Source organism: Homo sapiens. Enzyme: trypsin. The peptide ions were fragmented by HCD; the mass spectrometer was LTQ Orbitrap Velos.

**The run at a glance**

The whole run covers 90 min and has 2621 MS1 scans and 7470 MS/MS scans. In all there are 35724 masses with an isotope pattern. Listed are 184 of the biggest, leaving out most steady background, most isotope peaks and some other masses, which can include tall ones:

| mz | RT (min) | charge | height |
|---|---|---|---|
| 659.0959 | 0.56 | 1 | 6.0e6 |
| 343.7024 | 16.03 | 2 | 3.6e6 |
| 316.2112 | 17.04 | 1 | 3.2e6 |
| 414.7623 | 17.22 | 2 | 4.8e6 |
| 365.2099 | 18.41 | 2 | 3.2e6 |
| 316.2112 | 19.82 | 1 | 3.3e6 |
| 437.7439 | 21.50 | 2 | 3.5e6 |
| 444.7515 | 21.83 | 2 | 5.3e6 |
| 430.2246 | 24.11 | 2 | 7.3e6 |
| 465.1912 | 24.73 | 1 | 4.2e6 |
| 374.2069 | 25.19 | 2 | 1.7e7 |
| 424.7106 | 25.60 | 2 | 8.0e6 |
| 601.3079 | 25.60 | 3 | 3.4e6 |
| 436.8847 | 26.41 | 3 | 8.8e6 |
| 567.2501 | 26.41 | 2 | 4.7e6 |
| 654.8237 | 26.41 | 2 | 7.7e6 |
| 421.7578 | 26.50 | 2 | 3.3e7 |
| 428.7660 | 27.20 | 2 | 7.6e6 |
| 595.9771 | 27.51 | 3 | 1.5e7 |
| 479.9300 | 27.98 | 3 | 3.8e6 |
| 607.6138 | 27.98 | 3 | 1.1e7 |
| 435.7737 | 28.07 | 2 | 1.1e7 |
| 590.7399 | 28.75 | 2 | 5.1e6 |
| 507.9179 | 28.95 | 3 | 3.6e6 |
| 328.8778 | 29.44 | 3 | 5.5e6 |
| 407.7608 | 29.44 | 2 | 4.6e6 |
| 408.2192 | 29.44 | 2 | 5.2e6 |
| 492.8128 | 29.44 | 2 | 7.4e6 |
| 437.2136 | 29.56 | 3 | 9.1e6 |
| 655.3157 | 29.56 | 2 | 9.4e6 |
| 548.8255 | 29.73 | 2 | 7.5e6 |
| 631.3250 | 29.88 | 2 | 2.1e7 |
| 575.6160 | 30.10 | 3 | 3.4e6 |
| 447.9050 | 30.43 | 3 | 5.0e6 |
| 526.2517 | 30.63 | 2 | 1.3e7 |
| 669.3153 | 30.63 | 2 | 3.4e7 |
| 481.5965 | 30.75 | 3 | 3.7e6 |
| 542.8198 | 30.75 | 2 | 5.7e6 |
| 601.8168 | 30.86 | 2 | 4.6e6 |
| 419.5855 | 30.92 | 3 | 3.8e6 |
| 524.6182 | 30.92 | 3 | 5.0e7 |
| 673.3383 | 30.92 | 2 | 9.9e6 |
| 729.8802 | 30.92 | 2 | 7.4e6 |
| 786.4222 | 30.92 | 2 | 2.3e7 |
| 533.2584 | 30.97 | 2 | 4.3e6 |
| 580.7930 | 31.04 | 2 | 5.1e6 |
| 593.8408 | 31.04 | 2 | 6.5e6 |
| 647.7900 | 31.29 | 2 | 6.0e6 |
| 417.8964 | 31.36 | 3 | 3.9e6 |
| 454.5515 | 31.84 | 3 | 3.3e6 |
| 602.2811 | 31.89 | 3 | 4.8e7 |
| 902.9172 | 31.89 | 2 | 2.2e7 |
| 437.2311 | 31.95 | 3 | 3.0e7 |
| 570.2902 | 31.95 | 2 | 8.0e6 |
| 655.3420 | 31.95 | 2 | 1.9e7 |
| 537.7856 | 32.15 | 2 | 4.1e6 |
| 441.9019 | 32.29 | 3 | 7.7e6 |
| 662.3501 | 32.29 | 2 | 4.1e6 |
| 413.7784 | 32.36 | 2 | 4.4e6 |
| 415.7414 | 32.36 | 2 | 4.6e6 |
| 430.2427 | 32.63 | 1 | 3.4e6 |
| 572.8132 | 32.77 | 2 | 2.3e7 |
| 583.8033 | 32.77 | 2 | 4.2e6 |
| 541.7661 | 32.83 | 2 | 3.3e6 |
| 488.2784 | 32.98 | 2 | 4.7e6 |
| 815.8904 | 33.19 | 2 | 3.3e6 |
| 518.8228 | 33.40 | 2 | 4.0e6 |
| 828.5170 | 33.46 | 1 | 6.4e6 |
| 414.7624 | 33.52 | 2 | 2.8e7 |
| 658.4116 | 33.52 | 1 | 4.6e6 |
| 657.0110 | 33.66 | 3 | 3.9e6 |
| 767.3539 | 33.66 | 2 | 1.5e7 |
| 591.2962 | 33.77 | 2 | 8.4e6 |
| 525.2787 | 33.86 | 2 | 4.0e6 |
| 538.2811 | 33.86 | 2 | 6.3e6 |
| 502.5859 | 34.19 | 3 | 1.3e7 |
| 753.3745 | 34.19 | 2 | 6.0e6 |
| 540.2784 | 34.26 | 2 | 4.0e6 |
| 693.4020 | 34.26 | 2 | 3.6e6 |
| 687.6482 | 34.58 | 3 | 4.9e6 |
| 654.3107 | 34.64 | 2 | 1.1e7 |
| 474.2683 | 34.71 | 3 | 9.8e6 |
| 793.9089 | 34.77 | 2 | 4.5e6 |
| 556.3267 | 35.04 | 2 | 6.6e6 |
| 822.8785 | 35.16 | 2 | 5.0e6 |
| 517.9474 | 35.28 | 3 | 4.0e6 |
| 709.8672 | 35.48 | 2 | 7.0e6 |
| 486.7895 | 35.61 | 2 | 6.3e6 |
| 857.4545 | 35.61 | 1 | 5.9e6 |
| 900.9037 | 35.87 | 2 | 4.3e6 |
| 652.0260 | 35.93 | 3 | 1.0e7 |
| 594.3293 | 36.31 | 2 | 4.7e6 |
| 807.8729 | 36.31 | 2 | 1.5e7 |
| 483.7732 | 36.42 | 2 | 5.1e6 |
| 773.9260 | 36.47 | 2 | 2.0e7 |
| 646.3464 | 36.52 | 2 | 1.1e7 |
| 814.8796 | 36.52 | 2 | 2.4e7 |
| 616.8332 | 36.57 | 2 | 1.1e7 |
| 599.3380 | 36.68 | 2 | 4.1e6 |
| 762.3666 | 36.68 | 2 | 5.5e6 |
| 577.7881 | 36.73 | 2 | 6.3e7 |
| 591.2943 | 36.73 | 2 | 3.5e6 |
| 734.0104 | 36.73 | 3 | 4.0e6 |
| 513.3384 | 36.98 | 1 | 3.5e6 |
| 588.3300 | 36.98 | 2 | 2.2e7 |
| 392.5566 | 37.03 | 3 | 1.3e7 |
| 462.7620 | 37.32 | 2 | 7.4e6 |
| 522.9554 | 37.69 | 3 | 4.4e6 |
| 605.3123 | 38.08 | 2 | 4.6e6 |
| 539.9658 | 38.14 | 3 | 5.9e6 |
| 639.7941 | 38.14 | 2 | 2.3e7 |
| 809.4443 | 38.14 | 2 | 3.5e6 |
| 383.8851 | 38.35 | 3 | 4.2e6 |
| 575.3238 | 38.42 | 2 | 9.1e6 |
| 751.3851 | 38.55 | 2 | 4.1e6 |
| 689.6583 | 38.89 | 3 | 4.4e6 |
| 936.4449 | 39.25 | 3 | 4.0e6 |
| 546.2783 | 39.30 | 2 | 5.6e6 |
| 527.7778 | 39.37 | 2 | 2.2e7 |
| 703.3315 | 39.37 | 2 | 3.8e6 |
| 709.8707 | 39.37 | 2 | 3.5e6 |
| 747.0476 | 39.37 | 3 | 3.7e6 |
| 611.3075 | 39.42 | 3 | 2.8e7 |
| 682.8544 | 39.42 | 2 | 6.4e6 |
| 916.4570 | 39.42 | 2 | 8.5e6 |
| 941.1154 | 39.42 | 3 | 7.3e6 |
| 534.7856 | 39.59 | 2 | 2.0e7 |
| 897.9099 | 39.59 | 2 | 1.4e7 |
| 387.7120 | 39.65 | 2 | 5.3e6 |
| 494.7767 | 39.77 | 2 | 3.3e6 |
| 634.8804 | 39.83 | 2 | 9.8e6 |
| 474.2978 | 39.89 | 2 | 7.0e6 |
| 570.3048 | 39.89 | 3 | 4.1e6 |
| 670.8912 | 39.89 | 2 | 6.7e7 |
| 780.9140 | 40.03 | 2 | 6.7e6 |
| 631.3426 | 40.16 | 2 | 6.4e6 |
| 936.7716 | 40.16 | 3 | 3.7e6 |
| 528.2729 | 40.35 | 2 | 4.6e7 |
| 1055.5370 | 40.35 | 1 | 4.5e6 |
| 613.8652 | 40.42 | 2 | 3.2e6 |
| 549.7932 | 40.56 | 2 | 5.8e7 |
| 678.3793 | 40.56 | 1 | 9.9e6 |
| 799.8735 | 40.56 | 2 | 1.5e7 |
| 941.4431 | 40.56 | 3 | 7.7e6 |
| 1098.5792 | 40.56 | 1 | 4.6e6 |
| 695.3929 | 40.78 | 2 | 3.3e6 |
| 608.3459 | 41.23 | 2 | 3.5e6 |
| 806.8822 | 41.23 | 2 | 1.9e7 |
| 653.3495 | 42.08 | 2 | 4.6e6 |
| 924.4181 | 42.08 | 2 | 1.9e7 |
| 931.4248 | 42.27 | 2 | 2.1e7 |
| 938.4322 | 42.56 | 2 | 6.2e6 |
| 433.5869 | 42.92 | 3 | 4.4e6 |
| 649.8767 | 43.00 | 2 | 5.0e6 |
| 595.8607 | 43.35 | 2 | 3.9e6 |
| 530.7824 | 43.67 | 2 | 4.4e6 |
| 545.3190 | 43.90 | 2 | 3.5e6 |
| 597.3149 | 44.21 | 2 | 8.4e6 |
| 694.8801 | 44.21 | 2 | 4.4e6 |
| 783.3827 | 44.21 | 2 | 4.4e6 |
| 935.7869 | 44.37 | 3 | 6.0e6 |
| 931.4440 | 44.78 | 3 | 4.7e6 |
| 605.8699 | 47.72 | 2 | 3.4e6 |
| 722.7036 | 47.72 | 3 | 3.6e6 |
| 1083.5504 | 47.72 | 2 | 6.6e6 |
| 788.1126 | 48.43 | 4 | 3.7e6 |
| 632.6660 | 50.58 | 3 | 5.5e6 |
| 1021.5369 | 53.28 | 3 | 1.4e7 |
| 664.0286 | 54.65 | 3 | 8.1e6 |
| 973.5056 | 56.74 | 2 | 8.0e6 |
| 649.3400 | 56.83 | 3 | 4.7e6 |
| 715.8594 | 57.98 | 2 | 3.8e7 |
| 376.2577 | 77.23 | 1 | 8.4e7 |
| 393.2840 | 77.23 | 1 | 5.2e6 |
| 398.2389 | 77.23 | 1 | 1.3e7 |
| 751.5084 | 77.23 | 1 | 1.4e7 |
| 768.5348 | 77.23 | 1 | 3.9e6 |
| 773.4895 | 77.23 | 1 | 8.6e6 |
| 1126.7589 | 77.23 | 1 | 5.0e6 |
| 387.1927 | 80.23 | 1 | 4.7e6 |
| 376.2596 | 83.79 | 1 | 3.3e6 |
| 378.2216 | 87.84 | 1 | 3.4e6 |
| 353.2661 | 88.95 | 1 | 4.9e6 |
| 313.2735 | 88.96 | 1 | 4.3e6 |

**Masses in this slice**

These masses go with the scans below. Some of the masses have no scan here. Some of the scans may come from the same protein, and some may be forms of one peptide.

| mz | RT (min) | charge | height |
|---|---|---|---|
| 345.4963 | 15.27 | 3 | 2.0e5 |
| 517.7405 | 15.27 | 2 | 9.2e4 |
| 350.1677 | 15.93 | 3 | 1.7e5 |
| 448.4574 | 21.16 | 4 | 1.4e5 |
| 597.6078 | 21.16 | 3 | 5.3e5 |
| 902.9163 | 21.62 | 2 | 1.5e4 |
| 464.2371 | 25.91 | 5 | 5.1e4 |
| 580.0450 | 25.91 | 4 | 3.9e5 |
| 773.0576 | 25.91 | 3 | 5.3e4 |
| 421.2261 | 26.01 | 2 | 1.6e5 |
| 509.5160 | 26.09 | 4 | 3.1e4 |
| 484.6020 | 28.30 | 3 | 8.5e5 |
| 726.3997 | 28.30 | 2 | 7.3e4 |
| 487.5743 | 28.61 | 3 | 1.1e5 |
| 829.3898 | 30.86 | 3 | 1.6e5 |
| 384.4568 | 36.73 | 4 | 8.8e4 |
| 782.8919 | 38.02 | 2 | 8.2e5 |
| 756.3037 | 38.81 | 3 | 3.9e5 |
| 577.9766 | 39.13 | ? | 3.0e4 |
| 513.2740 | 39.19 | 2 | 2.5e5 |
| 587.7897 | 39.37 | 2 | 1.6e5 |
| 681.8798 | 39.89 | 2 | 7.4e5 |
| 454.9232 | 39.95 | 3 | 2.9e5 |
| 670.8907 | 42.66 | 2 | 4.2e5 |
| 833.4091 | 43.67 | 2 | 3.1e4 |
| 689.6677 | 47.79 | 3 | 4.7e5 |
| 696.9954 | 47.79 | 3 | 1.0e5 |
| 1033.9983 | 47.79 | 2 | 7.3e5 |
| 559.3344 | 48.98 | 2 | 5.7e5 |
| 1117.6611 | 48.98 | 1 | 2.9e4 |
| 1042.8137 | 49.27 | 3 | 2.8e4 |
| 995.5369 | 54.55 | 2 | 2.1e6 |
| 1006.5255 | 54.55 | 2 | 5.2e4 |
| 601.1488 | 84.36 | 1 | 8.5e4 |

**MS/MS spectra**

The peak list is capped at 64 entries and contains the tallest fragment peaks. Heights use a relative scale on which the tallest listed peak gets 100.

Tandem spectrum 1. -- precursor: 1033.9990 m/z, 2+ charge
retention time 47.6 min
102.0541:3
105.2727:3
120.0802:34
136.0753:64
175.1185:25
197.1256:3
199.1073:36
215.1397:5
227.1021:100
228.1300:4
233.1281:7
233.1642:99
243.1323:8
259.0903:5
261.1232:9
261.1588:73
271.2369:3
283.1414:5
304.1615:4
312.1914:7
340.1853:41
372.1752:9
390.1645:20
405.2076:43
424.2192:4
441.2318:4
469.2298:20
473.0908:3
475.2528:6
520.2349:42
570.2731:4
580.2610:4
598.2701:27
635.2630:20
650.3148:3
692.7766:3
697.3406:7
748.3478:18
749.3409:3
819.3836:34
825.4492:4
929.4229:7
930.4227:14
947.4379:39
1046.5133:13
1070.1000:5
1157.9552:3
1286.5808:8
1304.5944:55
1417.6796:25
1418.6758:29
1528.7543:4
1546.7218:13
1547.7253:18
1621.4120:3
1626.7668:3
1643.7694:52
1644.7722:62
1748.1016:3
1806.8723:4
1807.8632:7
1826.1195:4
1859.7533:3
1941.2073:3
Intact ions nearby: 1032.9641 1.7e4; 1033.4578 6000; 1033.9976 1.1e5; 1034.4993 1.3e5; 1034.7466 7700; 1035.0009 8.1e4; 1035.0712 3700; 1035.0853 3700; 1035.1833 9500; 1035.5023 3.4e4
Peak labels:
102.0541,imm(E)
120.0802,imm(F)
136.0753,imm(Y)
175.1185,y1
199.1073,internal PE-CO
215.1397,internal EI-CO
227.1021,internal PE
233.1281,internal YP-CO
233.1642,a2
243.1323,internal EI
259.0903,internal EE
261.1232,internal YP
261.1588,b2
304.1615,y2
340.1853,internal PEI
372.1752,internal EIE
390.1645,internal YPE
405.2076,y3
424.2192,b3
469.2298,internal PEIE
520.2349,y4
598.2701,internal PEIEE
635.2630,y5
650.3148,b5
697.3406,internal PEIEEV
748.3478,y6
819.3836,y7
929.4229,y8-H2O
930.4227,y8-NH3
947.4379,y8
1046.5133,y9
1286.5808,y11-H2O
1304.5944,y11
1417.6796,y12
1418.6758,y12+i
1546.7218,y13
1547.7253,y13+i
1626.7668,y14-NH3
1643.7694,y14
1644.7722,b14-H2O
Possible sequences:
* IFYPEIEEVQALDDTER (prob. 0.99)

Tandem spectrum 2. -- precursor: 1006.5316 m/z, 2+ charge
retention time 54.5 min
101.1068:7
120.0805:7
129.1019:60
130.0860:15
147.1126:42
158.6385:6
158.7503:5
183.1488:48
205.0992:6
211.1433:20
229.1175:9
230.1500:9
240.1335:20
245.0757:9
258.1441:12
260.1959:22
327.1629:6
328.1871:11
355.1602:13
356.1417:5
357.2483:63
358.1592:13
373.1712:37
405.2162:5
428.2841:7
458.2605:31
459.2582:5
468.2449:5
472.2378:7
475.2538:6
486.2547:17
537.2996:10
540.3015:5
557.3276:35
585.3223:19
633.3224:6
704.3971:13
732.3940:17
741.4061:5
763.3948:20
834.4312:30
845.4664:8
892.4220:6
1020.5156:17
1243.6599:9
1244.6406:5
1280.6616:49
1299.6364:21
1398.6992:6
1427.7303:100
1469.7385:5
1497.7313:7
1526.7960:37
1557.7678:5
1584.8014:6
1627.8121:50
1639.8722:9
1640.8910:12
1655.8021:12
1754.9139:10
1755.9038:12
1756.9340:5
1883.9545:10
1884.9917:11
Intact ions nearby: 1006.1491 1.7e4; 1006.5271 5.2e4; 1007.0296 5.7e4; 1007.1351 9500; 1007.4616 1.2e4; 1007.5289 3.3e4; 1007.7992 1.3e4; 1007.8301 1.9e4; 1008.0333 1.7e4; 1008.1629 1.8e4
Peak labels:
101.1068,a1
120.0805,imm(F)
129.1019,y1-H2O
130.0860,y1-NH3
147.1126,y1
183.1488,internal PL-CO
211.1433,internal PL
229.1175,internal DL
230.1500,a2
240.1335,b2-H2O
245.0757,internal ED
258.1441,b2
260.1959,y2
328.1871,internal DLV
355.1602,b3-H2O
356.1417,b3-NH3
357.2483,y3
358.1592,internal EDL
373.1712,b3
428.2841,y4
458.2605,a4
468.2449,b4-H2O
475.2538,internal DLVF
486.2547,b4
557.3276,a5
585.3223,b5
704.3971,a6
732.3940,b6
763.3948,y7
834.4312,y8
845.4664,b7
1020.5156,y9
1280.6616,y11
1427.7303,y12
1469.7385,a12
1497.7313,b12
1526.7960,y13
1627.8121,a14
1639.8722,y14
1655.8021,b14
1754.9139,y15
1755.9038,y15+i
1883.9545,y16
Possible sequences:
* KEDLVFIFWAPESAPLK and a sodium ion in place of a proton (+21.982 Da), position not fixed by the fragments (prob. 0.90)

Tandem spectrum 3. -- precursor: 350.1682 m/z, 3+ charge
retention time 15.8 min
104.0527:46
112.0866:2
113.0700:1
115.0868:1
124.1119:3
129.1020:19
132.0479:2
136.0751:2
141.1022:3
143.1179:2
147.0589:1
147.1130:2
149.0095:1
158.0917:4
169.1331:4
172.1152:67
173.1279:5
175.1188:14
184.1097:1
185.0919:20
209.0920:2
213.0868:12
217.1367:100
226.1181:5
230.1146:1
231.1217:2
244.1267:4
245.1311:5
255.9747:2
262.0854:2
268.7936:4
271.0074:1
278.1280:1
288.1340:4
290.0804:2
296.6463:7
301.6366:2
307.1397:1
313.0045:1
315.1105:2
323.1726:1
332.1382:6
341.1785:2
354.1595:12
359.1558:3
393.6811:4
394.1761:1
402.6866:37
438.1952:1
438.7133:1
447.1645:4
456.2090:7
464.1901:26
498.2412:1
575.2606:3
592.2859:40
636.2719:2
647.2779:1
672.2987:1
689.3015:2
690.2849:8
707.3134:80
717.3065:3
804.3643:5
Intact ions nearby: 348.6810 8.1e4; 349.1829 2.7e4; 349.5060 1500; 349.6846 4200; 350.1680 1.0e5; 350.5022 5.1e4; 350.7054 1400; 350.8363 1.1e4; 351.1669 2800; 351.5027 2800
Peak labels: no ion series assigned
Possible sequences: unidentified

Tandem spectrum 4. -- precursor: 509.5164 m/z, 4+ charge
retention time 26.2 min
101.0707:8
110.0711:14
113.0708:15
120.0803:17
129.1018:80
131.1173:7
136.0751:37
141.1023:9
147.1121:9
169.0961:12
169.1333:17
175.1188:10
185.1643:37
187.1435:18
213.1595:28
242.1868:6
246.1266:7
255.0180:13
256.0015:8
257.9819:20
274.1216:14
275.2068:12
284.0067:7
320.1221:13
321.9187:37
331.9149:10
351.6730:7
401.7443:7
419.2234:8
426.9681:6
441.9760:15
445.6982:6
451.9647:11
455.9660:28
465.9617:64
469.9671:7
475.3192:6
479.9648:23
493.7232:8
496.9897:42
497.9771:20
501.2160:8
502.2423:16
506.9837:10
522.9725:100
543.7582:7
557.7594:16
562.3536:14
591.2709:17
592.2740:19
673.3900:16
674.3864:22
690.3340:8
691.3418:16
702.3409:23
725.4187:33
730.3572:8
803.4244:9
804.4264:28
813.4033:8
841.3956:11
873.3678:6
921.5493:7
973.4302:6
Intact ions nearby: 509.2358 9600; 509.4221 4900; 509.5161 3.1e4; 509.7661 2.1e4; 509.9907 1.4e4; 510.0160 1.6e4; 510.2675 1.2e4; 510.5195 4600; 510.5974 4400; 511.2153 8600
Peak labels:
101.0707,imm(Q)
129.1018,y1-H2O
136.0751,imm(Y)
147.1121,y1
246.1266,a2
274.1216,b2
275.2068,y2
475.3192,y4
493.7232,b8²⁺
557.7594,b9²⁺
562.3536,y5
725.4187,y6
921.5493,y8
Possible sequences:
* IC(cam)EVRPC(pam)GQPVYSSLKK (prob. 0.65)
* anything else (prob. 0.35)

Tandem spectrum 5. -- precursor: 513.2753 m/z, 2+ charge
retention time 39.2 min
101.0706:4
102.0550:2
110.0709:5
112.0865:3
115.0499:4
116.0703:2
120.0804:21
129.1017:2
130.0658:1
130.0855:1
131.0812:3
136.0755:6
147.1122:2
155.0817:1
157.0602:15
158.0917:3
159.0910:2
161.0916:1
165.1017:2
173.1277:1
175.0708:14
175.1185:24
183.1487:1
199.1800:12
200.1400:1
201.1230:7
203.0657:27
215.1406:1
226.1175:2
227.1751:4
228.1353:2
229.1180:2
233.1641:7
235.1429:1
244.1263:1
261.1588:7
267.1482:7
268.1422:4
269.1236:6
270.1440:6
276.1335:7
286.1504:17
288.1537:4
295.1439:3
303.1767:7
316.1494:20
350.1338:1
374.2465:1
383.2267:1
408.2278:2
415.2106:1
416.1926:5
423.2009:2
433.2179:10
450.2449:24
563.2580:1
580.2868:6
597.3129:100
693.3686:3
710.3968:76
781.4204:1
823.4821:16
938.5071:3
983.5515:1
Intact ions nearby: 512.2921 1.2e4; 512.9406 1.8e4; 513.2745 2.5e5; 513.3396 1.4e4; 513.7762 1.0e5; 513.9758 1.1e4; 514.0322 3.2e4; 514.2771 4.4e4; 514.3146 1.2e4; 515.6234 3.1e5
Peak labels:
101.0706,imm(Q)
112.0865,imm(R-NH3)
120.0804,imm(F)
158.0917,y1-NH3
175.0708,a2
175.1185,y1
199.1800,internal II-CO
201.1230,internal DI-CO
203.0657,b2
227.1751,internal II
229.1180,internal DI
233.1641,internal IF-CO
261.1588,internal IF
267.1482,internal FF-CO
276.1335,internal FQ
286.1504,y2-NH3
288.1537,a3
295.1439,internal FF
303.1767,y2
316.1494,b3
408.2278,internal IFF
423.2009,internal FFQ
433.2179,y3-NH3
450.2449,y3
580.2868,y4-NH3
597.3129,y4
693.3686,y5-NH3
710.3968,y5
823.4821,y6
938.5071,y7
Possible sequences:
* SDIIFFQR (prob. 0.99)

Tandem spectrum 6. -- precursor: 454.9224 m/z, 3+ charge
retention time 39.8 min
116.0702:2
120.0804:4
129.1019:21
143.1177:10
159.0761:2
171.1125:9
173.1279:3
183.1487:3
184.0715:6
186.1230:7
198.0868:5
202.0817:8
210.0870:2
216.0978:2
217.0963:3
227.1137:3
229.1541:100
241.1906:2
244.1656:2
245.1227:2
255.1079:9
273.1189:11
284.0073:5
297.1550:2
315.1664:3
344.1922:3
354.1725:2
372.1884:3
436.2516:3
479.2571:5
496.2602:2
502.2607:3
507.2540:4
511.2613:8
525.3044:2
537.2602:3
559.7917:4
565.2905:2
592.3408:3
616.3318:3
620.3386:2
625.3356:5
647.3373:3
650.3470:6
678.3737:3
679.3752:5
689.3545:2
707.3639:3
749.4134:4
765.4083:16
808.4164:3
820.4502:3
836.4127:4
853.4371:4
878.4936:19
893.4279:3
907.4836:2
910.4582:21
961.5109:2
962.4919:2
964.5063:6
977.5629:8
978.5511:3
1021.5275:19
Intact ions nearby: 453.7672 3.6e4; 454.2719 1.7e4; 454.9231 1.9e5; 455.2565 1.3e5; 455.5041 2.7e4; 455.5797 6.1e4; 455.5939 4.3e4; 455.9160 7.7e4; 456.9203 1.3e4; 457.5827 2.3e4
Peak labels:
143.1177,a2
159.0761,internal SA
171.1125,b2
184.0715,internal GGS-H2O
186.1230,internal GK
198.0868,internal GSA-H2O
202.0817,internal GGS
216.0978,internal GSA
229.1541,y2
273.1189,internal GGSA
297.1550,b4-H2O
315.1664,b4
565.2905,y5
616.3318,b13²⁺
625.3356,y13²⁺
678.3737,y6
765.4083,y7
878.4936,y8
977.5629,y9
Possible sequences:
* LGGSAVISLEGKPL plus a sodium ion in place of a proton (+21.982 Da), site not determined (prob. 0.90)

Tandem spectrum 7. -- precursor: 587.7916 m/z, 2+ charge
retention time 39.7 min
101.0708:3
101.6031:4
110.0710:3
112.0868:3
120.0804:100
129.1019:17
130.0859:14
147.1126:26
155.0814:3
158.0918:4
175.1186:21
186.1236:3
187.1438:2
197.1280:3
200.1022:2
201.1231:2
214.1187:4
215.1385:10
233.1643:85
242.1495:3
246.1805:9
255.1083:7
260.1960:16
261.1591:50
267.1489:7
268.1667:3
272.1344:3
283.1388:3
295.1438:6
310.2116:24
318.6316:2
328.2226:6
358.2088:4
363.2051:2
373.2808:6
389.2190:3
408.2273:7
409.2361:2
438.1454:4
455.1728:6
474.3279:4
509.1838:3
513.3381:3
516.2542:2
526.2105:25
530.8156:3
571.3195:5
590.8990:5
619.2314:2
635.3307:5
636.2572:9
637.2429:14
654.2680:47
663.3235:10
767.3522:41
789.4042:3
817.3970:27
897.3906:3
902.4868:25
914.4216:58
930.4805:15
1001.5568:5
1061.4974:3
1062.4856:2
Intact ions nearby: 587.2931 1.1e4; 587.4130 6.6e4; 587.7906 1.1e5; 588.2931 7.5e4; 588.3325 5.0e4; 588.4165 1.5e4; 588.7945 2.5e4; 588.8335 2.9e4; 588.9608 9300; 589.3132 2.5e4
Peak labels:
120.0804,imm(F)
129.1019,y1-H2O
130.0859,y1-NH3
147.1126,y1
233.1643,a2
261.1591,b2
358.2088,b3
817.3970,y6
897.3906,y7-NH3
914.4216,b7
1061.4974,y8
Possible sequences:
* LFPEYKNNK plus a sodium ion in place of a proton (+21.982 Da), site not determined (prob. 0.70)
* anything else (prob. 0.30)

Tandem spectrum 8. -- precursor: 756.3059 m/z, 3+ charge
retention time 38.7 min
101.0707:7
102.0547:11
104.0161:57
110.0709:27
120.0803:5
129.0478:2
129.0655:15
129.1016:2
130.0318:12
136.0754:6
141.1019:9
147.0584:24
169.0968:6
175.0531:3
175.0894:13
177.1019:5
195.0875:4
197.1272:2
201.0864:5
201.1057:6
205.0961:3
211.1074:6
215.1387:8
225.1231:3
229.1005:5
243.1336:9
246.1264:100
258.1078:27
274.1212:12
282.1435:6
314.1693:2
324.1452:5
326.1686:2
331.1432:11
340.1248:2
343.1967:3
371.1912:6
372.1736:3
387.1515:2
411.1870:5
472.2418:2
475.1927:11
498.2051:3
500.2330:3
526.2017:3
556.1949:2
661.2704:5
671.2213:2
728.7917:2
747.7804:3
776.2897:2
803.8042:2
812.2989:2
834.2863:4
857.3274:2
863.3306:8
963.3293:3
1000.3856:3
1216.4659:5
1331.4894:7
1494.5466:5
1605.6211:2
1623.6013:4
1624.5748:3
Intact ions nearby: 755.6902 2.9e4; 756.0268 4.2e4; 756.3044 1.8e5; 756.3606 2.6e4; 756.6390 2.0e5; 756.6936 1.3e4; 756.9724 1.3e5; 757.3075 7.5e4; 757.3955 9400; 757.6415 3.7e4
Peak labels:
101.0707,internal GA-CO
102.0547,imm(E)
110.0709,imm(H)
120.0803,imm(F)
129.0655,internal GA
136.0754,imm(Y)
147.0584,a1
177.1019,internal GF-CO
195.0875,internal HG
201.0864,internal AE
205.0961,internal GF
215.1387,internal EL-CO
225.1231,internal EL-H2O
243.1336,internal EL
246.1264,a2
258.1078,internal GAE
274.1212,b2
314.1693,internal AEL
324.1452,internal WH
331.1432,b3
340.1248,internal HSD
371.1912,internal GAEL
372.1736,internal ELE
475.1927,y4
526.2017,internal HSDW
661.2704,y5
747.7804,y12²⁺
776.2897,y6
812.2989,y13²⁺
863.3306,y7
1000.3856,y8
1216.4659,y10
1331.4894,y11
1494.5466,y12
1623.6013,y13
Possible sequences:
* C(pam)VGAELEYDSEHSDWHGFD (prob. 0.75)
* anything else (prob. 0.25)

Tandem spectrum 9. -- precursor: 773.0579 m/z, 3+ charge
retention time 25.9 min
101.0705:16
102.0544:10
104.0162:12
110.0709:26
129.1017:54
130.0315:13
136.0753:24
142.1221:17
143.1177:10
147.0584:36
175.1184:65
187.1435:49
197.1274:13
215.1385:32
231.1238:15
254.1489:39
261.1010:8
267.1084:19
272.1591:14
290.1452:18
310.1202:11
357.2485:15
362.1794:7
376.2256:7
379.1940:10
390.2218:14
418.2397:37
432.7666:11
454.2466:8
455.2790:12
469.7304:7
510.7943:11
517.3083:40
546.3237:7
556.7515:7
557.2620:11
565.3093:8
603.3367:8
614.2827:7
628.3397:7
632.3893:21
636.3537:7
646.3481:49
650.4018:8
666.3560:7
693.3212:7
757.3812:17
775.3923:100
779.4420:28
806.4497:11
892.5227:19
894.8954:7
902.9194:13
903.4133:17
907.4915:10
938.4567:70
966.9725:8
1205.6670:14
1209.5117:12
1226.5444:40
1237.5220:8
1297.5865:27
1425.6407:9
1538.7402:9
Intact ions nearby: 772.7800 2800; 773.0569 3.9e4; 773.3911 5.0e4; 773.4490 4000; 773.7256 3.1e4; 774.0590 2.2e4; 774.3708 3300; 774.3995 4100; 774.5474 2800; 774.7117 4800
Peak labels:
101.0705,imm(Q)
102.0544,imm(E)
110.0709,imm(H)
136.0753,imm(Y)
175.1184,y1
187.1435,a2
197.1274,b2-H2O
215.1385,b2
254.1489,b3-H2O
267.1084,internal HE
272.1591,b3
290.1452,y2
379.1940,y6-H2O²⁺
390.2218,b7²⁺
418.2397,y3
469.7304,y7²⁺
510.7943,b9²⁺
517.3083,y4
556.7515,y8²⁺
603.3367,b11²⁺
628.3397,y5-H2O
632.3893,b6-H2O
646.3481,y5
650.4018,b6
757.3812,y6-H2O
775.3923,y6
779.4420,b7
892.5227,b8
902.9194,y14²⁺
903.4133,y14²⁺+i
938.4567,y7
966.9725,y15²⁺
1205.6670,b11
1209.5117,y9-NH3
1226.5444,y9
1297.5865,y10
1425.6407,y11
1538.7402,y12
Possible sequences:
* LTGIKHELQANC(pam)YEEVKDR (prob. 0.90)

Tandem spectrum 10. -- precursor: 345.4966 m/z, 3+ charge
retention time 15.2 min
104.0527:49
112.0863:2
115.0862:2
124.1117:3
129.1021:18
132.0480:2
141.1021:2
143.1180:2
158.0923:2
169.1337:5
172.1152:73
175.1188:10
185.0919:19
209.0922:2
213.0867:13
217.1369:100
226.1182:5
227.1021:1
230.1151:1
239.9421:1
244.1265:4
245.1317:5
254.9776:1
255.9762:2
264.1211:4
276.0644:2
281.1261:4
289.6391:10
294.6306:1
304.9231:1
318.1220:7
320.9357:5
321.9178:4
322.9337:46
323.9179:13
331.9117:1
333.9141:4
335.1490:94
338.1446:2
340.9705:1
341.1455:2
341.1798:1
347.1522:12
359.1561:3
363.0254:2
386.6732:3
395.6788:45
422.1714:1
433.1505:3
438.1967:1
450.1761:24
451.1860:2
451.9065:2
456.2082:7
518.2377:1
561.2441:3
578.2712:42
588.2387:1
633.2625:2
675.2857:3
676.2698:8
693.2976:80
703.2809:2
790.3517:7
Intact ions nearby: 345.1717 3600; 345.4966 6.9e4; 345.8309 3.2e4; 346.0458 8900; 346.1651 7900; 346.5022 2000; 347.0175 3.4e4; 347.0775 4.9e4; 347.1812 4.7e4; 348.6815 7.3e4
Peak labels:
104.0527,imm(M)
112.0863,imm(R-NH3)
158.0923,y1-NH3
175.1188,y1
185.0919,internal PD-CO
213.0867,internal PD
217.1369,a2
244.1265,internal DK
245.1317,b2
264.1211,y6³⁺
276.0644,internal DC(cam)
281.1261,y4-NH3²⁺
289.6391,y4²⁺
318.1220,y2-NH3
335.1490,y2
338.1446,y5-H2O²⁺
341.1798,internal PDK
347.1522,y5²⁺
359.1561,internal DKD
386.6732,y6-H2O²⁺
395.6788,y6²⁺
422.1714,b7-NH3²⁺
433.1505,y3-NH3
450.1761,y3
456.2082,internal PDKD
561.2441,y4-NH3
578.2712,y4
675.2857,y5-H2O
676.2698,y5-NH3
693.2976,y5
790.3517,y6
Possible sequences:
* MLPDKDC(cam)R (prob. 0.99)

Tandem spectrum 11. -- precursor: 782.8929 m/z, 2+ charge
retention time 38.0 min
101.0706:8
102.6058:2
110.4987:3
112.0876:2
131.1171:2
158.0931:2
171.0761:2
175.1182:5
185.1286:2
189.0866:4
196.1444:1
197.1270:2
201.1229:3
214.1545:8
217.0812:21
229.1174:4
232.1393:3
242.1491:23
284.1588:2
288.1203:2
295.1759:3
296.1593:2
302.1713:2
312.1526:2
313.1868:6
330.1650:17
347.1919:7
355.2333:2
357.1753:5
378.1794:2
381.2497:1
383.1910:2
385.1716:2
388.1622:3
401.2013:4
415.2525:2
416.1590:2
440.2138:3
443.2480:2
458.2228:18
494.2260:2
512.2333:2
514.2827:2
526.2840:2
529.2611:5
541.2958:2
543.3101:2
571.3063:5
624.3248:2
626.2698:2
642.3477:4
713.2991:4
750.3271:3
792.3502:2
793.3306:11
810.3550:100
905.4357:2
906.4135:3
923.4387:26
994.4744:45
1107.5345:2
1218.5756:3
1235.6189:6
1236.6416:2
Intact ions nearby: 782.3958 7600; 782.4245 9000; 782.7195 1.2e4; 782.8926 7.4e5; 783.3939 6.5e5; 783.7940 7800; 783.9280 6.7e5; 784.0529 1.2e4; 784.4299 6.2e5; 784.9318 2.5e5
Peak labels:
101.0706,imm(Q)
112.0876,imm(R-NH3)
158.0931,y1-NH3
175.1182,y1
185.1286,internal IA
189.0866,a2
201.1229,internal DI-CO
214.1545,internal IQ-CO
217.0812,b2
229.1174,internal DI
232.1393,y2
242.1491,internal IQ
302.1713,a3
312.1526,b3-H2O
313.1868,internal QIA
330.1650,b3
355.2333,internal IQI
357.1753,internal DIQ
378.1794,y3-NH3
416.1590,internal PSGC(pam)
440.2138,b4-H2O
458.2228,b4
543.3101,a5
571.3063,b5
626.2698,y5
642.3477,b6
713.2991,y6
792.3502,y7-H2O
793.3306,y7-NH3
810.3550,y7
905.4357,y8-H2O
906.4135,y8-NH3
923.4387,y8
994.4744,y9
1235.6189,y11
Possible sequences:
* TDIQIALPSGC(pam)YGR (prob. 0.70)
* anything else (prob. 0.30)

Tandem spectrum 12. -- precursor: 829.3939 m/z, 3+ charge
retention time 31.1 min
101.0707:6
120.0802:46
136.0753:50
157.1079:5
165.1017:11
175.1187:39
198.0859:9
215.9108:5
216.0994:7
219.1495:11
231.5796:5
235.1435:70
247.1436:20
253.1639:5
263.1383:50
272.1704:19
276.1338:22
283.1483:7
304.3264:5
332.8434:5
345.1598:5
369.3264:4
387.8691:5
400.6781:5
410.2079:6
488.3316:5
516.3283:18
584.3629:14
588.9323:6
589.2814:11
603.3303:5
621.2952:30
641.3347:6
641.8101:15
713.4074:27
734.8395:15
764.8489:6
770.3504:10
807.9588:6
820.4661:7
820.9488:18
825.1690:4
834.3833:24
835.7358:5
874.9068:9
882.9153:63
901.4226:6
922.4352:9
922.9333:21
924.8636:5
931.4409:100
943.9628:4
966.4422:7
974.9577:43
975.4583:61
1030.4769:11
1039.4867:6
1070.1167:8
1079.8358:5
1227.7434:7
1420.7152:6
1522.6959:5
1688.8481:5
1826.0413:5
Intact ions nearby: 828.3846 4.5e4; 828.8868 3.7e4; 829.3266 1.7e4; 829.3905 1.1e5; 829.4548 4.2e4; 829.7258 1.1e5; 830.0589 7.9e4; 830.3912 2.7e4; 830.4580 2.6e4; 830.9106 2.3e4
Peak labels:
101.0707,imm(Q)
120.0802,imm(F)
136.0753,imm(Y)
157.1079,y1-H2O
175.1187,y1
198.0859,internal QS-H2O
216.0994,internal QS
235.1435,a2
263.1383,b2
276.1338,internal FQ
410.2079,b3
584.3629,y5
641.8101,y13²⁺
713.4074,y6
734.8395,y15²⁺
834.3833,y18²⁺
882.9153,y19²⁺
922.4352,y20-H2O²⁺
922.9333,y20-NH3²⁺
931.4409,y20²⁺
966.4422,y21-NH3²⁺
974.9577,y21²⁺
975.4583,y21²⁺+i
1030.4769,y22-NH3²⁺
1522.6959,y16-NH3
Possible sequences:
* VYFQSPPGAAGEGPGGADDEGPVRR (prob. 0.99)

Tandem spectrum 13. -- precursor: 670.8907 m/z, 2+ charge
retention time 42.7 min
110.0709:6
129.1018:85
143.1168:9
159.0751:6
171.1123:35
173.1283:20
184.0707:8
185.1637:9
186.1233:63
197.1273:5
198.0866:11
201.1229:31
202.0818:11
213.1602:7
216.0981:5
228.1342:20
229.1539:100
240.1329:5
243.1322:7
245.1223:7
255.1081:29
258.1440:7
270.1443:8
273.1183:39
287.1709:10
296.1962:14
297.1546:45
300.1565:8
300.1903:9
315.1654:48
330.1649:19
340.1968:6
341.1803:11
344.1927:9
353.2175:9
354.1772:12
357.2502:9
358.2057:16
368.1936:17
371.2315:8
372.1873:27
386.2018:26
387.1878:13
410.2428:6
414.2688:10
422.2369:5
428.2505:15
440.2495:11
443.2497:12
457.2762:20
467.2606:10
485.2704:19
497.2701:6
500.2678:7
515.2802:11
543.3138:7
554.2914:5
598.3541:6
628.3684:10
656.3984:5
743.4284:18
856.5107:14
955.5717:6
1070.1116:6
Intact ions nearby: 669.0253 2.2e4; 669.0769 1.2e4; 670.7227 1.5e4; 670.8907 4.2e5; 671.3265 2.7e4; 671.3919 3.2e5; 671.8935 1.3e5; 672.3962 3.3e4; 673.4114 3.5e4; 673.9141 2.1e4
Compared with scan 6, the neutral mass is about 21.98 Da lighter. Shared peaks include scan 6's b2, b4 and y2. Shifted by that mass: scan 6's y5 to 543.3138, y6 to 656.3984, y7 to 743.4284, y8 to 856.5107, y9 to 955.5717.
Peak labels:
143.1168,a2
171.1123,b2
184.0707,internal GGS-H2O
198.0866,internal GSA-H2O
202.0818,internal GGS
216.0981,internal GSA
228.1342,b3
229.1539,y2
240.1329,internal SAV-H2O
258.1440,internal SAV
273.1183,internal GGSA
287.1709,a4
297.1546,b4-H2O
300.1565,internal LEG
300.1903,internal VIS
315.1654,b4
330.1649,internal SLE
357.2502,y3
358.2057,a5
368.1936,b5-H2O
386.2018,b5
387.1878,internal SLEG
414.2688,y4
428.2505,internal LEGK
443.2497,internal ISLE
457.2762,a6
467.2606,b6-H2O
485.2704,b6
543.3138,y5
598.3541,b7
656.3984,y6
743.4284,y7
856.5107,y8
955.5717,y9
Possible sequences:
* LGGSAVISLEGKPL (prob. 0.99)

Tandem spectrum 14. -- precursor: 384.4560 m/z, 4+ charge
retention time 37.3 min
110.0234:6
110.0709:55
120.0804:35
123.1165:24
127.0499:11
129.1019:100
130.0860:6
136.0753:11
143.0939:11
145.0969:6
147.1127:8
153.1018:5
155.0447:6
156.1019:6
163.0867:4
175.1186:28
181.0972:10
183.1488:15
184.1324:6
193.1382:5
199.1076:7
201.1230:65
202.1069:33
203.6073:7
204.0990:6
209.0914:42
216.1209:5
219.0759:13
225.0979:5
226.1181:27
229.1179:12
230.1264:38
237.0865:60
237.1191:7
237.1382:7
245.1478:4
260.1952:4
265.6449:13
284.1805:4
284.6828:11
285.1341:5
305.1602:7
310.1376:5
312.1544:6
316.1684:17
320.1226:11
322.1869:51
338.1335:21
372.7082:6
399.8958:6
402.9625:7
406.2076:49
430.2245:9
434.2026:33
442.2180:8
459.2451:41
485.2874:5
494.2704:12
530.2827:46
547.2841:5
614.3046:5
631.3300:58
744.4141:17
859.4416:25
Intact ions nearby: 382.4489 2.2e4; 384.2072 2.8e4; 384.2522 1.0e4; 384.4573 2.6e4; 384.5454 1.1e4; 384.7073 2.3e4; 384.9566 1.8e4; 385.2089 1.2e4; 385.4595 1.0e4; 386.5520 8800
Peak labels: no ion series assigned
Possible sequences: none found

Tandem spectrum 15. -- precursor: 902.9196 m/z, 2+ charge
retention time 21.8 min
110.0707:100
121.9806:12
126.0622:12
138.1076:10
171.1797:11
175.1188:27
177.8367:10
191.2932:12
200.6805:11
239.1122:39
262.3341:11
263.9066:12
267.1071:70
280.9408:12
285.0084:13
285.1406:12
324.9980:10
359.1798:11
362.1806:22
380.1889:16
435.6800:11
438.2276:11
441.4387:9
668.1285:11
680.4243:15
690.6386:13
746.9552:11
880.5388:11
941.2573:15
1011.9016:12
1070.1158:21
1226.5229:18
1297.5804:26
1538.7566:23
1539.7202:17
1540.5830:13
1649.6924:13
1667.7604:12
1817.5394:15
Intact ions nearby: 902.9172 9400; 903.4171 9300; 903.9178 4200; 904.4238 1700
Peak labels:
110.0707,imm(H)
175.1188,y1
239.1122,a2
267.1071,b2
362.1806,b3-H2O
380.1889,b3
1226.5229,y9
1297.5804,y10
1538.7566,y12
1667.7604,y13
Possible sequences:
* HELQANC(cam)YEEVKD(me)R (prob. 0.15)
* HELQANC(cam)YE(me)EVKDR (prob. 0.10)
* HELQANC(cam)YEE(me)VKDR (prob. 0.10)
* anything else (prob. 0.65)
Localization is not certain.

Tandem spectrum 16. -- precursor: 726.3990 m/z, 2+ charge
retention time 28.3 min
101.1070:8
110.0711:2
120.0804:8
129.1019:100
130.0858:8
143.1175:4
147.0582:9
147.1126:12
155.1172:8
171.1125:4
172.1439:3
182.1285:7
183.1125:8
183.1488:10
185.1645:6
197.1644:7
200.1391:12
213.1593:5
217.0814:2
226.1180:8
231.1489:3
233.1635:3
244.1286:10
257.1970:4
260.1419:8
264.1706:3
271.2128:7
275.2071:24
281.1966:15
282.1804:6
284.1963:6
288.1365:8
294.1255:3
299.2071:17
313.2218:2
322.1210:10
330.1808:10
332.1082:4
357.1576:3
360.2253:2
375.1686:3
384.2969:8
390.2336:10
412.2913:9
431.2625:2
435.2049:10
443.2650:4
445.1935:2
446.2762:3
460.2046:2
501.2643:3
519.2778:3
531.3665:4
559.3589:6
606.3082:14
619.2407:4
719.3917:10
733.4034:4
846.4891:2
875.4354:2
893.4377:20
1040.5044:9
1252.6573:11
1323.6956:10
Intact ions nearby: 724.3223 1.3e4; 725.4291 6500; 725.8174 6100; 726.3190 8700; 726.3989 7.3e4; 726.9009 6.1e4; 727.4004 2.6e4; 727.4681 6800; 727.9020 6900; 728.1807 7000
Peak labels:
101.1070,a1
120.0804,imm(F)
129.1019,y1-H2O
130.0858,y1-NH3
143.1175,internal AV-CO
147.1126,y1
171.1125,internal AV
172.1439,a2
182.1285,b2-H2O
183.1125,b2-NH3
185.1645,internal VL-CO
200.1391,b2
213.1593,internal VL
217.0814,internal SE
244.1286,internal DK
257.1970,y2-H2O
260.1419,internal C(pam)L-CO
271.2128,a3
275.2071,y2
281.1966,b3-H2O
282.1804,b3-NH3
284.1963,internal AVL
288.1365,internal C(pam)L
294.1255,internal FC(pam)-CO
299.2071,b3
322.1210,internal FC(pam)
332.1082,internal SED
357.1576,internal C(pam)LS-H2O
360.2253,internal VLF
375.1686,internal C(pam)LS
384.2969,a4
390.2336,y3
412.2913,b4
431.2625,internal AVLF
435.2049,internal LFC(pam)
445.1935,internal LSED
460.2046,internal SEDK
501.2643,y4-H2O
519.2778,y4
531.3665,a5
559.3589,b5
606.3082,y5
719.3917,y6
733.4034,b6
846.4891,b7
875.4354,y7-H2O
893.4377,y7
1040.5044,y8
1252.6573,y10
1323.6956,y11
Possible sequences:
* KAVLFC(pam)LSEDKK (prob. 0.90)

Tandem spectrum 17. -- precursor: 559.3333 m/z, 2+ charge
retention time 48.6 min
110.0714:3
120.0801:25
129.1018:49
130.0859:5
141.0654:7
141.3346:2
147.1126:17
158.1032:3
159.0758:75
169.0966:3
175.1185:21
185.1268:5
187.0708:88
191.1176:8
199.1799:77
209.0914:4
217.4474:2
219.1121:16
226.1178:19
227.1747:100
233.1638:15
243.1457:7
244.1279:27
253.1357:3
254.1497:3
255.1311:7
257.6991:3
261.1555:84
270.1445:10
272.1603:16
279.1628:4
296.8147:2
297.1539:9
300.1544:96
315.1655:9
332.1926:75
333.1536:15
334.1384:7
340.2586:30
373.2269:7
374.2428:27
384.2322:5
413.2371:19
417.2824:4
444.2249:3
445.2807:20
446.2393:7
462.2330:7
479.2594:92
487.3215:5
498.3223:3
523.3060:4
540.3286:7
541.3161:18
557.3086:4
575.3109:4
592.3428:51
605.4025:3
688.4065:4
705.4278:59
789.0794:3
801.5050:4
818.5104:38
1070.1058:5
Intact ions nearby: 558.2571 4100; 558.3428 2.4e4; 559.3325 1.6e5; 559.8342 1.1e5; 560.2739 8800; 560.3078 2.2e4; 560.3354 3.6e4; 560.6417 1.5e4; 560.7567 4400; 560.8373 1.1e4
Peak labels:
120.0801,imm(F)
129.1018,y1-H2O
130.0859,y1-NH3
147.1126,y1
159.0758,a2
185.1268,internal AI
187.0708,b2
191.1176,internal FA-CO
199.1799,internal II-CO
219.1121,internal FA
227.1747,internal II
243.1457,y2-H2O
244.1279,y2-NH3
261.1555,y2
272.1603,a3
300.1544,b3
315.1655,y3-NH3
332.1926,y3
333.1536,internal FAN
340.2586,internal IIL
374.2428,internal LIF
413.2371,b4
445.2807,internal LIFA
446.2393,internal IFAN
462.2330,y4-NH3
479.2594,y4
575.3109,y5-NH3
592.3428,y5
688.4065,y6-NH3
705.4278,y6
818.5104,y7
Possible sequences:
* DAIILIFANK (prob. 0.99)

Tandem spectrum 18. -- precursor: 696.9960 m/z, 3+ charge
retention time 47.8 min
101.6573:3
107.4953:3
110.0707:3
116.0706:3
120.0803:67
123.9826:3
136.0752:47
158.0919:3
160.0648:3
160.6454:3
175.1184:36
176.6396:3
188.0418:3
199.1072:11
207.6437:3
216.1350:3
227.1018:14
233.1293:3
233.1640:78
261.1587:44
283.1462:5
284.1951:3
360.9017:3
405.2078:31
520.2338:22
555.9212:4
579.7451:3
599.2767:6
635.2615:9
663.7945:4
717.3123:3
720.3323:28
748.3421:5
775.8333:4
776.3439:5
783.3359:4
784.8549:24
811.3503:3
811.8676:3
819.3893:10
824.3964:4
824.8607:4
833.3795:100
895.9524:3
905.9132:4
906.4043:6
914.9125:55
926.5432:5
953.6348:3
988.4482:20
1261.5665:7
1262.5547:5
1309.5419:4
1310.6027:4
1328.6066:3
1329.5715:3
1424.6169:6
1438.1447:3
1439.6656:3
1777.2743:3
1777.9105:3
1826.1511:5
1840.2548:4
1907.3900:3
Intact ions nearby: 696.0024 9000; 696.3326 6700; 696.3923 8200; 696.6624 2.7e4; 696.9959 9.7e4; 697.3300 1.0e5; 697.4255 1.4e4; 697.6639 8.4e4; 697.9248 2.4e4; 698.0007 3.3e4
Against scan 1, this peptide measures about 21.98 Da heavier. The peaks in common include scan 1's b2, y1, y3, y4, y5, y6 and y7. Shifted by that mass: scan 1's y12 to 1439.6656.
Peak labels:
120.0803,imm(F)
136.0752,imm(Y)
158.0919,y1-NH3
175.1184,y1
199.1072,internal PE-CO
227.1018,internal PE
233.1640,a2
261.1587,b2
405.2078,y3
520.2338,y4
555.9212,y14³⁺
599.2767,y10²⁺
635.2615,y5
663.7945,y11²⁺
720.3323,y12²⁺
748.3421,y6
776.3439,y13-NH3²⁺
784.8549,y13²⁺
819.3893,y7
824.8607,y14-NH3²⁺
833.3795,y14²⁺
905.9132,y15-H2O²⁺
906.4043,y15-NH3²⁺
914.9125,y15²⁺
988.4482,y16²⁺
1309.5419,y11-NH3
1439.6656,y12
Possible sequences:
* IFYPEIEEVQALDDTER plus a sodium ion in place of a proton (+21.982 Da), site not determined (prob. 0.90)

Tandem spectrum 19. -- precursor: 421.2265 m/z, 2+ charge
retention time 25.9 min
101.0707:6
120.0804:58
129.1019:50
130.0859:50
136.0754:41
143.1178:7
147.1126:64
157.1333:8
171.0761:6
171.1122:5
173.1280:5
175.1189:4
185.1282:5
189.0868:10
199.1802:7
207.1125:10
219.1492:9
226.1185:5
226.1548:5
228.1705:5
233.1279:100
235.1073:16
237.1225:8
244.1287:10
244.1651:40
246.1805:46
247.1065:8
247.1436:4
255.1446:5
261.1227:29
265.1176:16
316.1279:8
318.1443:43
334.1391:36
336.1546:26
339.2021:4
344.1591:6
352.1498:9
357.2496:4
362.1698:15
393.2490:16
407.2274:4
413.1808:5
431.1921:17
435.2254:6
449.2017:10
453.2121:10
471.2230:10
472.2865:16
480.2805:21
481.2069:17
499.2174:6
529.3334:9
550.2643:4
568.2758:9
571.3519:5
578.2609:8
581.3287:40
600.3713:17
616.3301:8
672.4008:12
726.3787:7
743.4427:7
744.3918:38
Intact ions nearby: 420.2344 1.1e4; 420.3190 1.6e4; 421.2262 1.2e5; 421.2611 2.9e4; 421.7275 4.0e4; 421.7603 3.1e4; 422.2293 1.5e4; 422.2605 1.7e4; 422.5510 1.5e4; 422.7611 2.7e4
Peak labels:
120.0804,imm(F)
129.1019,y1-H2O
130.0859,y1-NH3
147.1126,y1
228.1705,y2-H2O
246.1805,y2
344.1591,b3-H2O
362.1698,b3
393.2490,y3
431.1921,b4-H2O
449.2017,b4
480.2805,y4
578.2609,b5-H2O
Possible sequences:
* DVFSFVK (prob. 0.90)
Likely co-fragmented peptide: VATVSLPR, 2+, precursor 421.76. Ions: b2 171.1122, y1 175.1189, y4 472.2865, y5 571.3519, y6 672.4008, y7 743.4427

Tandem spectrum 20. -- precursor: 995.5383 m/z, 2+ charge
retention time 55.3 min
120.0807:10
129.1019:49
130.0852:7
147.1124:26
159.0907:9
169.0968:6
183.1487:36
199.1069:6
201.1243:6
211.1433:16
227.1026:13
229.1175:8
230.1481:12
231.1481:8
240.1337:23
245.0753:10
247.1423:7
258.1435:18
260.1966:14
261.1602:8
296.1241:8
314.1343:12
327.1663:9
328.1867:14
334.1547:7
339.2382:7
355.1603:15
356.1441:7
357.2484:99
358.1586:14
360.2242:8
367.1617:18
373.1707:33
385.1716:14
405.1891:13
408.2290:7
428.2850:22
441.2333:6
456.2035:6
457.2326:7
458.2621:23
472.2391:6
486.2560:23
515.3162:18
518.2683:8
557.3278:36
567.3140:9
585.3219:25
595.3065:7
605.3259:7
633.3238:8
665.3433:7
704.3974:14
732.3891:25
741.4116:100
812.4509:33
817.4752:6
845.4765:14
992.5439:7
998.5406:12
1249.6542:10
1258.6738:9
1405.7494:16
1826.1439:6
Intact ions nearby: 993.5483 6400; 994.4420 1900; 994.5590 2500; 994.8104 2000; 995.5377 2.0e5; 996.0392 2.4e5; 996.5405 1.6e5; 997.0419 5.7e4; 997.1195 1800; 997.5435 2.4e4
Relative to scan 2, the neutral mass is about 21.99 Da lighter. Recurring here: that scan's b4, b5, b6, b7, y1, y2, y3 and y4. Moved by the same mass: scan 2's y7 to 741.4116, y8 to 812.4509, y11 to 1258.6738, y12 to 1405.7494.
Peak labels:
120.0807,imm(F)
129.1019,y1-H2O
130.0852,y1-NH3
147.1124,y1
159.0907,imm(W)
169.0968,internal AP
183.1487,internal PL-CO
199.1069,internal PE-CO
201.1243,internal DL-CO
211.1433,internal PL
227.1026,internal PE
229.1175,internal DL
230.1481,a2
240.1337,b2-H2O
245.0753,internal ED
247.1423,internal VF
258.1435,b2
260.1966,y2
261.1602,internal FI
296.1241,internal PES-H2O
314.1343,internal PES
328.1867,internal DLV
334.1547,internal FW
339.2382,y3-H2O
355.1603,b3-H2O
356.1441,b3-NH3
357.2484,y3
358.1586,internal EDL
360.2242,internal LVF
373.1707,b3
385.1716,internal APES
405.1891,internal FWA
408.2290,internal FIF
428.2850,y4
458.2621,a4
486.2560,b4
515.3162,y5
557.3278,a5
567.3140,b5-H2O
585.3219,b5
595.3065,internal PESAPL
665.3433,b11-NH3²⁺
704.3974,a6
732.3891,b6
741.4116,y7
812.4509,y8
817.4752,a7
845.4765,b7
992.5439,b8
1249.6542,b10
1258.6738,y11
1405.7494,y12
Possible sequences:
* KEDLVFIFWAPESAPLK (prob. 0.99)

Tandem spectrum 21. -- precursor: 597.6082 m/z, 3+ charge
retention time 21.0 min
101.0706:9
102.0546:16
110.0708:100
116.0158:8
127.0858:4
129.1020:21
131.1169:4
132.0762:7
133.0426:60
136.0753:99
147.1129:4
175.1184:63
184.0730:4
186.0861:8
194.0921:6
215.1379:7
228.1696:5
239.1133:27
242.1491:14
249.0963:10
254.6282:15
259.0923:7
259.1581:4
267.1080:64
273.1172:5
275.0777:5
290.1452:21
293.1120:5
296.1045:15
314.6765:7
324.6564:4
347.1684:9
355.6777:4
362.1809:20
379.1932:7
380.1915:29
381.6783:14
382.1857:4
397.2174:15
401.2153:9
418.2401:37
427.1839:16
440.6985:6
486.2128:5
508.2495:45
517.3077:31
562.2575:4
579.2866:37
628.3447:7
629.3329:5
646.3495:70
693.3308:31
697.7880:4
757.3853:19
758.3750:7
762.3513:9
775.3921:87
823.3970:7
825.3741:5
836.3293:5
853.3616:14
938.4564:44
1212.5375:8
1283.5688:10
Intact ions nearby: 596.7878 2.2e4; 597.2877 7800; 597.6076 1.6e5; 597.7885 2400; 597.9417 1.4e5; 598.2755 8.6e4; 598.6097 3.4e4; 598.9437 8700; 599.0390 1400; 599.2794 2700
Relative to scan 9, this peptide measures about 526.35 Da lighter. The peaks in common include scan 9's y1, y2, y3, y4, y5, y6 and y7.
Peak labels:
101.0706,imm(Q)
102.0546,imm(E)
110.0708,imm(H)
133.0426,imm(C(cam))
136.0753,imm(Y)
175.1184,y1
186.0861,internal AN
228.1696,internal VK
239.1133,a2
242.1491,internal LQ
249.0963,b2-H2O
254.6282,b4²⁺
259.0923,internal EE
259.1581,y4²⁺
267.1080,b2
273.1172,y2-NH3
275.0777,internal NC(cam)
290.1452,y2
293.1120,internal YE
314.6765,y5-H2O²⁺
347.1684,b6²⁺
362.1809,b3-H2O
379.1932,y6-H2O²⁺
380.1915,b3
401.2153,y3-NH3
418.2401,y3
427.1839,b7²⁺
508.2495,b4
517.3077,y4
562.2575,b5-NH3
579.2866,b5
628.3447,y5-H2O
646.3495,y5
693.3308,b6
757.3853,y6-H2O
775.3921,y6
836.3293,b7-NH3
853.3616,b7
938.4564,y7
1212.5375,y9
1283.5688,y10
Possible sequences:
* HELQANC(cam)YEEVKDR (prob. 0.99)

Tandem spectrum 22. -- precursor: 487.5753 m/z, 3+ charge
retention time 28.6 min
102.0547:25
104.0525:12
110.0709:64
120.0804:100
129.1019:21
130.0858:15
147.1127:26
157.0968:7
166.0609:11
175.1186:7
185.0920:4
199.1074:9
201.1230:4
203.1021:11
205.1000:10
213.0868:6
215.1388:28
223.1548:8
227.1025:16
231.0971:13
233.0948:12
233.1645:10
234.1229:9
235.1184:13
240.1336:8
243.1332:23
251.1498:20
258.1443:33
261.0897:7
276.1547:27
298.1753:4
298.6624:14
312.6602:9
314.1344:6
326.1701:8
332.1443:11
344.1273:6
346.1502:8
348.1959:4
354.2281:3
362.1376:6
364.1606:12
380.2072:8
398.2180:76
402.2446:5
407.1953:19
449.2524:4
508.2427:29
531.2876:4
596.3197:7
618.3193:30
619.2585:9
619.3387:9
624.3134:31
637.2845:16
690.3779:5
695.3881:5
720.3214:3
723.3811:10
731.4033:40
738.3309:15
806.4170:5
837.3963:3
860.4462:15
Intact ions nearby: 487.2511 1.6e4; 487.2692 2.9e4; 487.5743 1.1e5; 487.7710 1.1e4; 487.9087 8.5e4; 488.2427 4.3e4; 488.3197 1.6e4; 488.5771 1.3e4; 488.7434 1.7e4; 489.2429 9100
Peak labels:
102.0547,imm(E)
104.0525,imm(M)
110.0709,imm(H)
120.0804,imm(F)
129.1019,y1-H2O
130.0858,y1-NH3
147.1127,y1
199.1074,internal PE-CO
201.1230,internal VT
203.1021,internal TE-CO
205.1000,internal TM-CO
213.0868,internal TE-H2O
223.1548,internal LH-CO
227.1025,internal PE
231.0971,internal TE
233.0948,internal TM
233.1645,a2
235.1184,internal HP
251.1498,internal LH
258.1443,y2-H2O
261.0897,internal ME
276.1547,y2
312.6602,b5²⁺
314.1344,internal TET-H2O
326.1701,internal PEV
332.1443,internal TET
344.1273,internal ETM-H2O
346.1502,internal HPE-H2O
362.1376,internal ETM
364.1606,internal HPE
380.2072,b3-H2O
398.2180,b3
407.1953,y3
508.2427,y4
596.3197,a5
624.3134,b5
637.2845,y5
695.3881,a6
720.3214,y6-H2O
723.3811,b6
738.3309,y6
806.4170,b7-H2O
837.3963,y7
Possible sequences:
* FLHPEVTETMEK (prob. 0.99)

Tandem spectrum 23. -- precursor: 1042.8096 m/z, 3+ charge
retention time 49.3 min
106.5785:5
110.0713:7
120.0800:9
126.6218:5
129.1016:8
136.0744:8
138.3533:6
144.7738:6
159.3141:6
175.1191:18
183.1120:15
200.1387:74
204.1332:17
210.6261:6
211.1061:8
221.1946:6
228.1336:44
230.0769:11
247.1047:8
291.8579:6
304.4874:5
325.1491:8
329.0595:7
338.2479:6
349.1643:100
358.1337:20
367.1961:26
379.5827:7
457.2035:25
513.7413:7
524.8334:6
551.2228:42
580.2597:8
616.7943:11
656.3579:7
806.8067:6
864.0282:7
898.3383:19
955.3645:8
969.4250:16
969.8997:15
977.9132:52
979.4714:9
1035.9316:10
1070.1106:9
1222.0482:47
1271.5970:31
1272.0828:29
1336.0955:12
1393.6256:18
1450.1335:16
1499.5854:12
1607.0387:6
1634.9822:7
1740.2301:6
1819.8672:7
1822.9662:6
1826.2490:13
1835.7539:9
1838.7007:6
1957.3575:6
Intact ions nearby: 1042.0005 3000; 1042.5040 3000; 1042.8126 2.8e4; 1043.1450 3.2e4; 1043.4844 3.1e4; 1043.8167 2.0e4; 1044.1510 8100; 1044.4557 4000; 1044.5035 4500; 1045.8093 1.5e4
Peak labels:
120.0800,imm(F)
175.1191,y1
200.1387,a2
211.1061,b2-NH3
228.1336,b2
230.0769,internal ND
325.1491,b3-NH3
349.1643,y2
358.1337,internal NDQ
457.2035,b4
551.2228,y4
898.3383,y7
977.9132,y16²⁺
1222.0482,y20²⁺
1271.5970,y21²⁺
1450.1335,y24²⁺
Possible sequences:
* NLNDQVLFIDQGNRPLFEDMTDSDC(pam)R (prob. 0.40)
* anything else (prob. 0.60)

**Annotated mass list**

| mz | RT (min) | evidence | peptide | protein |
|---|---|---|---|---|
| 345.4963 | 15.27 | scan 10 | MLPDKDC(cam)R | CFL1 |
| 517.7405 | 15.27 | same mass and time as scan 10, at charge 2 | MLPDKDC(cam)R | CFL1 |
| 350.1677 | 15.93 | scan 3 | unknown | - |
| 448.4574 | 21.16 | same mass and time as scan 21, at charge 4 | HELQANC(cam)YEEVKDR | CFL1 |
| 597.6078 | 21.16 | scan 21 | HELQANC(cam)YEEVKDR | CFL1 |
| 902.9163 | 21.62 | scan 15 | HELQANC(cam)YEEVKD(me)R (only a guess) | CFL1, if the peptide is right |
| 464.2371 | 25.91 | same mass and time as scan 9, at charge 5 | LTGIKHELQANC(pam)YEEVKDR | CFL1 |
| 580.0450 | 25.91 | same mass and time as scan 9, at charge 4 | LTGIKHELQANC(pam)YEEVKDR | CFL1 |
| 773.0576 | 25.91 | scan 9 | LTGIKHELQANC(pam)YEEVKDR | CFL1 |
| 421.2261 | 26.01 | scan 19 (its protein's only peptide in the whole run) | DVFSFVK | FRMPD4 (rests on one peptide) |
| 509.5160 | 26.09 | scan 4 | IC(cam)EVRPC(pam)GQPVYSSLKK (uncertain) | CCN1, if the peptide is right |
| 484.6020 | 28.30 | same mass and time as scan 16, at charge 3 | KAVLFC(pam)LSEDKK | CFL1 |
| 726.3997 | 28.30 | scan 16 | KAVLFC(pam)LSEDKK | CFL1 |
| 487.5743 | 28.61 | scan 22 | FLHPEVTETMEK | UBL4A |
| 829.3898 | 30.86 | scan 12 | VYFQSPPGAAGEGPGGADDEGPVRR | PPP1R14B |
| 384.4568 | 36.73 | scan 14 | unknown | - |
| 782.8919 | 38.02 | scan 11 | TDIQIALPSGC(pam)YGR (uncertain) | DUT, if the peptide is right |
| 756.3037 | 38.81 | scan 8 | C(pam)VGAELEYDSEHSDWHGFD (uncertain) | ADISSP, if the peptide is right |
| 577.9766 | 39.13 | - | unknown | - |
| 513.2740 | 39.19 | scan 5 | SDIIFFQR | IL18 |
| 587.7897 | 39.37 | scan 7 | LFPEYKNNK with a sodium ion in place of a proton (+21.982 Da) (unlocalised) (uncertain) | CTSA, if the peptide is right |
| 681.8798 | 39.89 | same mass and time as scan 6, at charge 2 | LGGSAVISLEGKPL, carrying a sodium ion in place of a proton (+21.982 Da) at an undetermined site | CFL1 |
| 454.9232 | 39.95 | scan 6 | LGGSAVISLEGKPL plus a sodium ion in place of a proton (+21.982 Da), site not determined | CFL1 |
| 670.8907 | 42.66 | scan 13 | LGGSAVISLEGKPL | CFL1 |
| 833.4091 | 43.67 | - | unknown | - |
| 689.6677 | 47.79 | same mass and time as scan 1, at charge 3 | IFYPEIEEVQALDDTER | DUT |
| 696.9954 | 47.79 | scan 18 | IFYPEIEEVQALDDTER and a sodium ion in place of a proton (+21.982 Da), position not fixed by the fragments | DUT |
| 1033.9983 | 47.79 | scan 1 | IFYPEIEEVQALDDTER | DUT |
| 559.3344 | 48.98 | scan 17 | DAIILIFANK | ARF6 (or a close relative) |
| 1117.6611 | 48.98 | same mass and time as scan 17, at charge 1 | DAIILIFANK | ARF6 (or a close relative) |
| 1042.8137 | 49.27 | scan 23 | NLNDQVLFIDQGNRPLFEDMTDSDC(pam)R (only a guess) | IL18, if the peptide is right |
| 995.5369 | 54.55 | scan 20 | KEDLVFIFWAPESAPLK | CFL1 (or a close relative) |
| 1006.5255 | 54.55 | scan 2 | KEDLVFIFWAPESAPLK plus a sodium ion in place of a proton (+21.982 Da), site not determined | CFL1 (or a close relative) |
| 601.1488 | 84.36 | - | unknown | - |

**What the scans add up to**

- Scans 2, 6, 9, 10, 13, 16, 20 and 21: 6 peptides of Cofilin-1 (CFL1, P23528). These scans cover residues 34-45, 74-81, 96-112, 128-146 and 153-166 of its 166 residues. 1 of the peptides could also come from a close relative. Scan 15 may belong here too.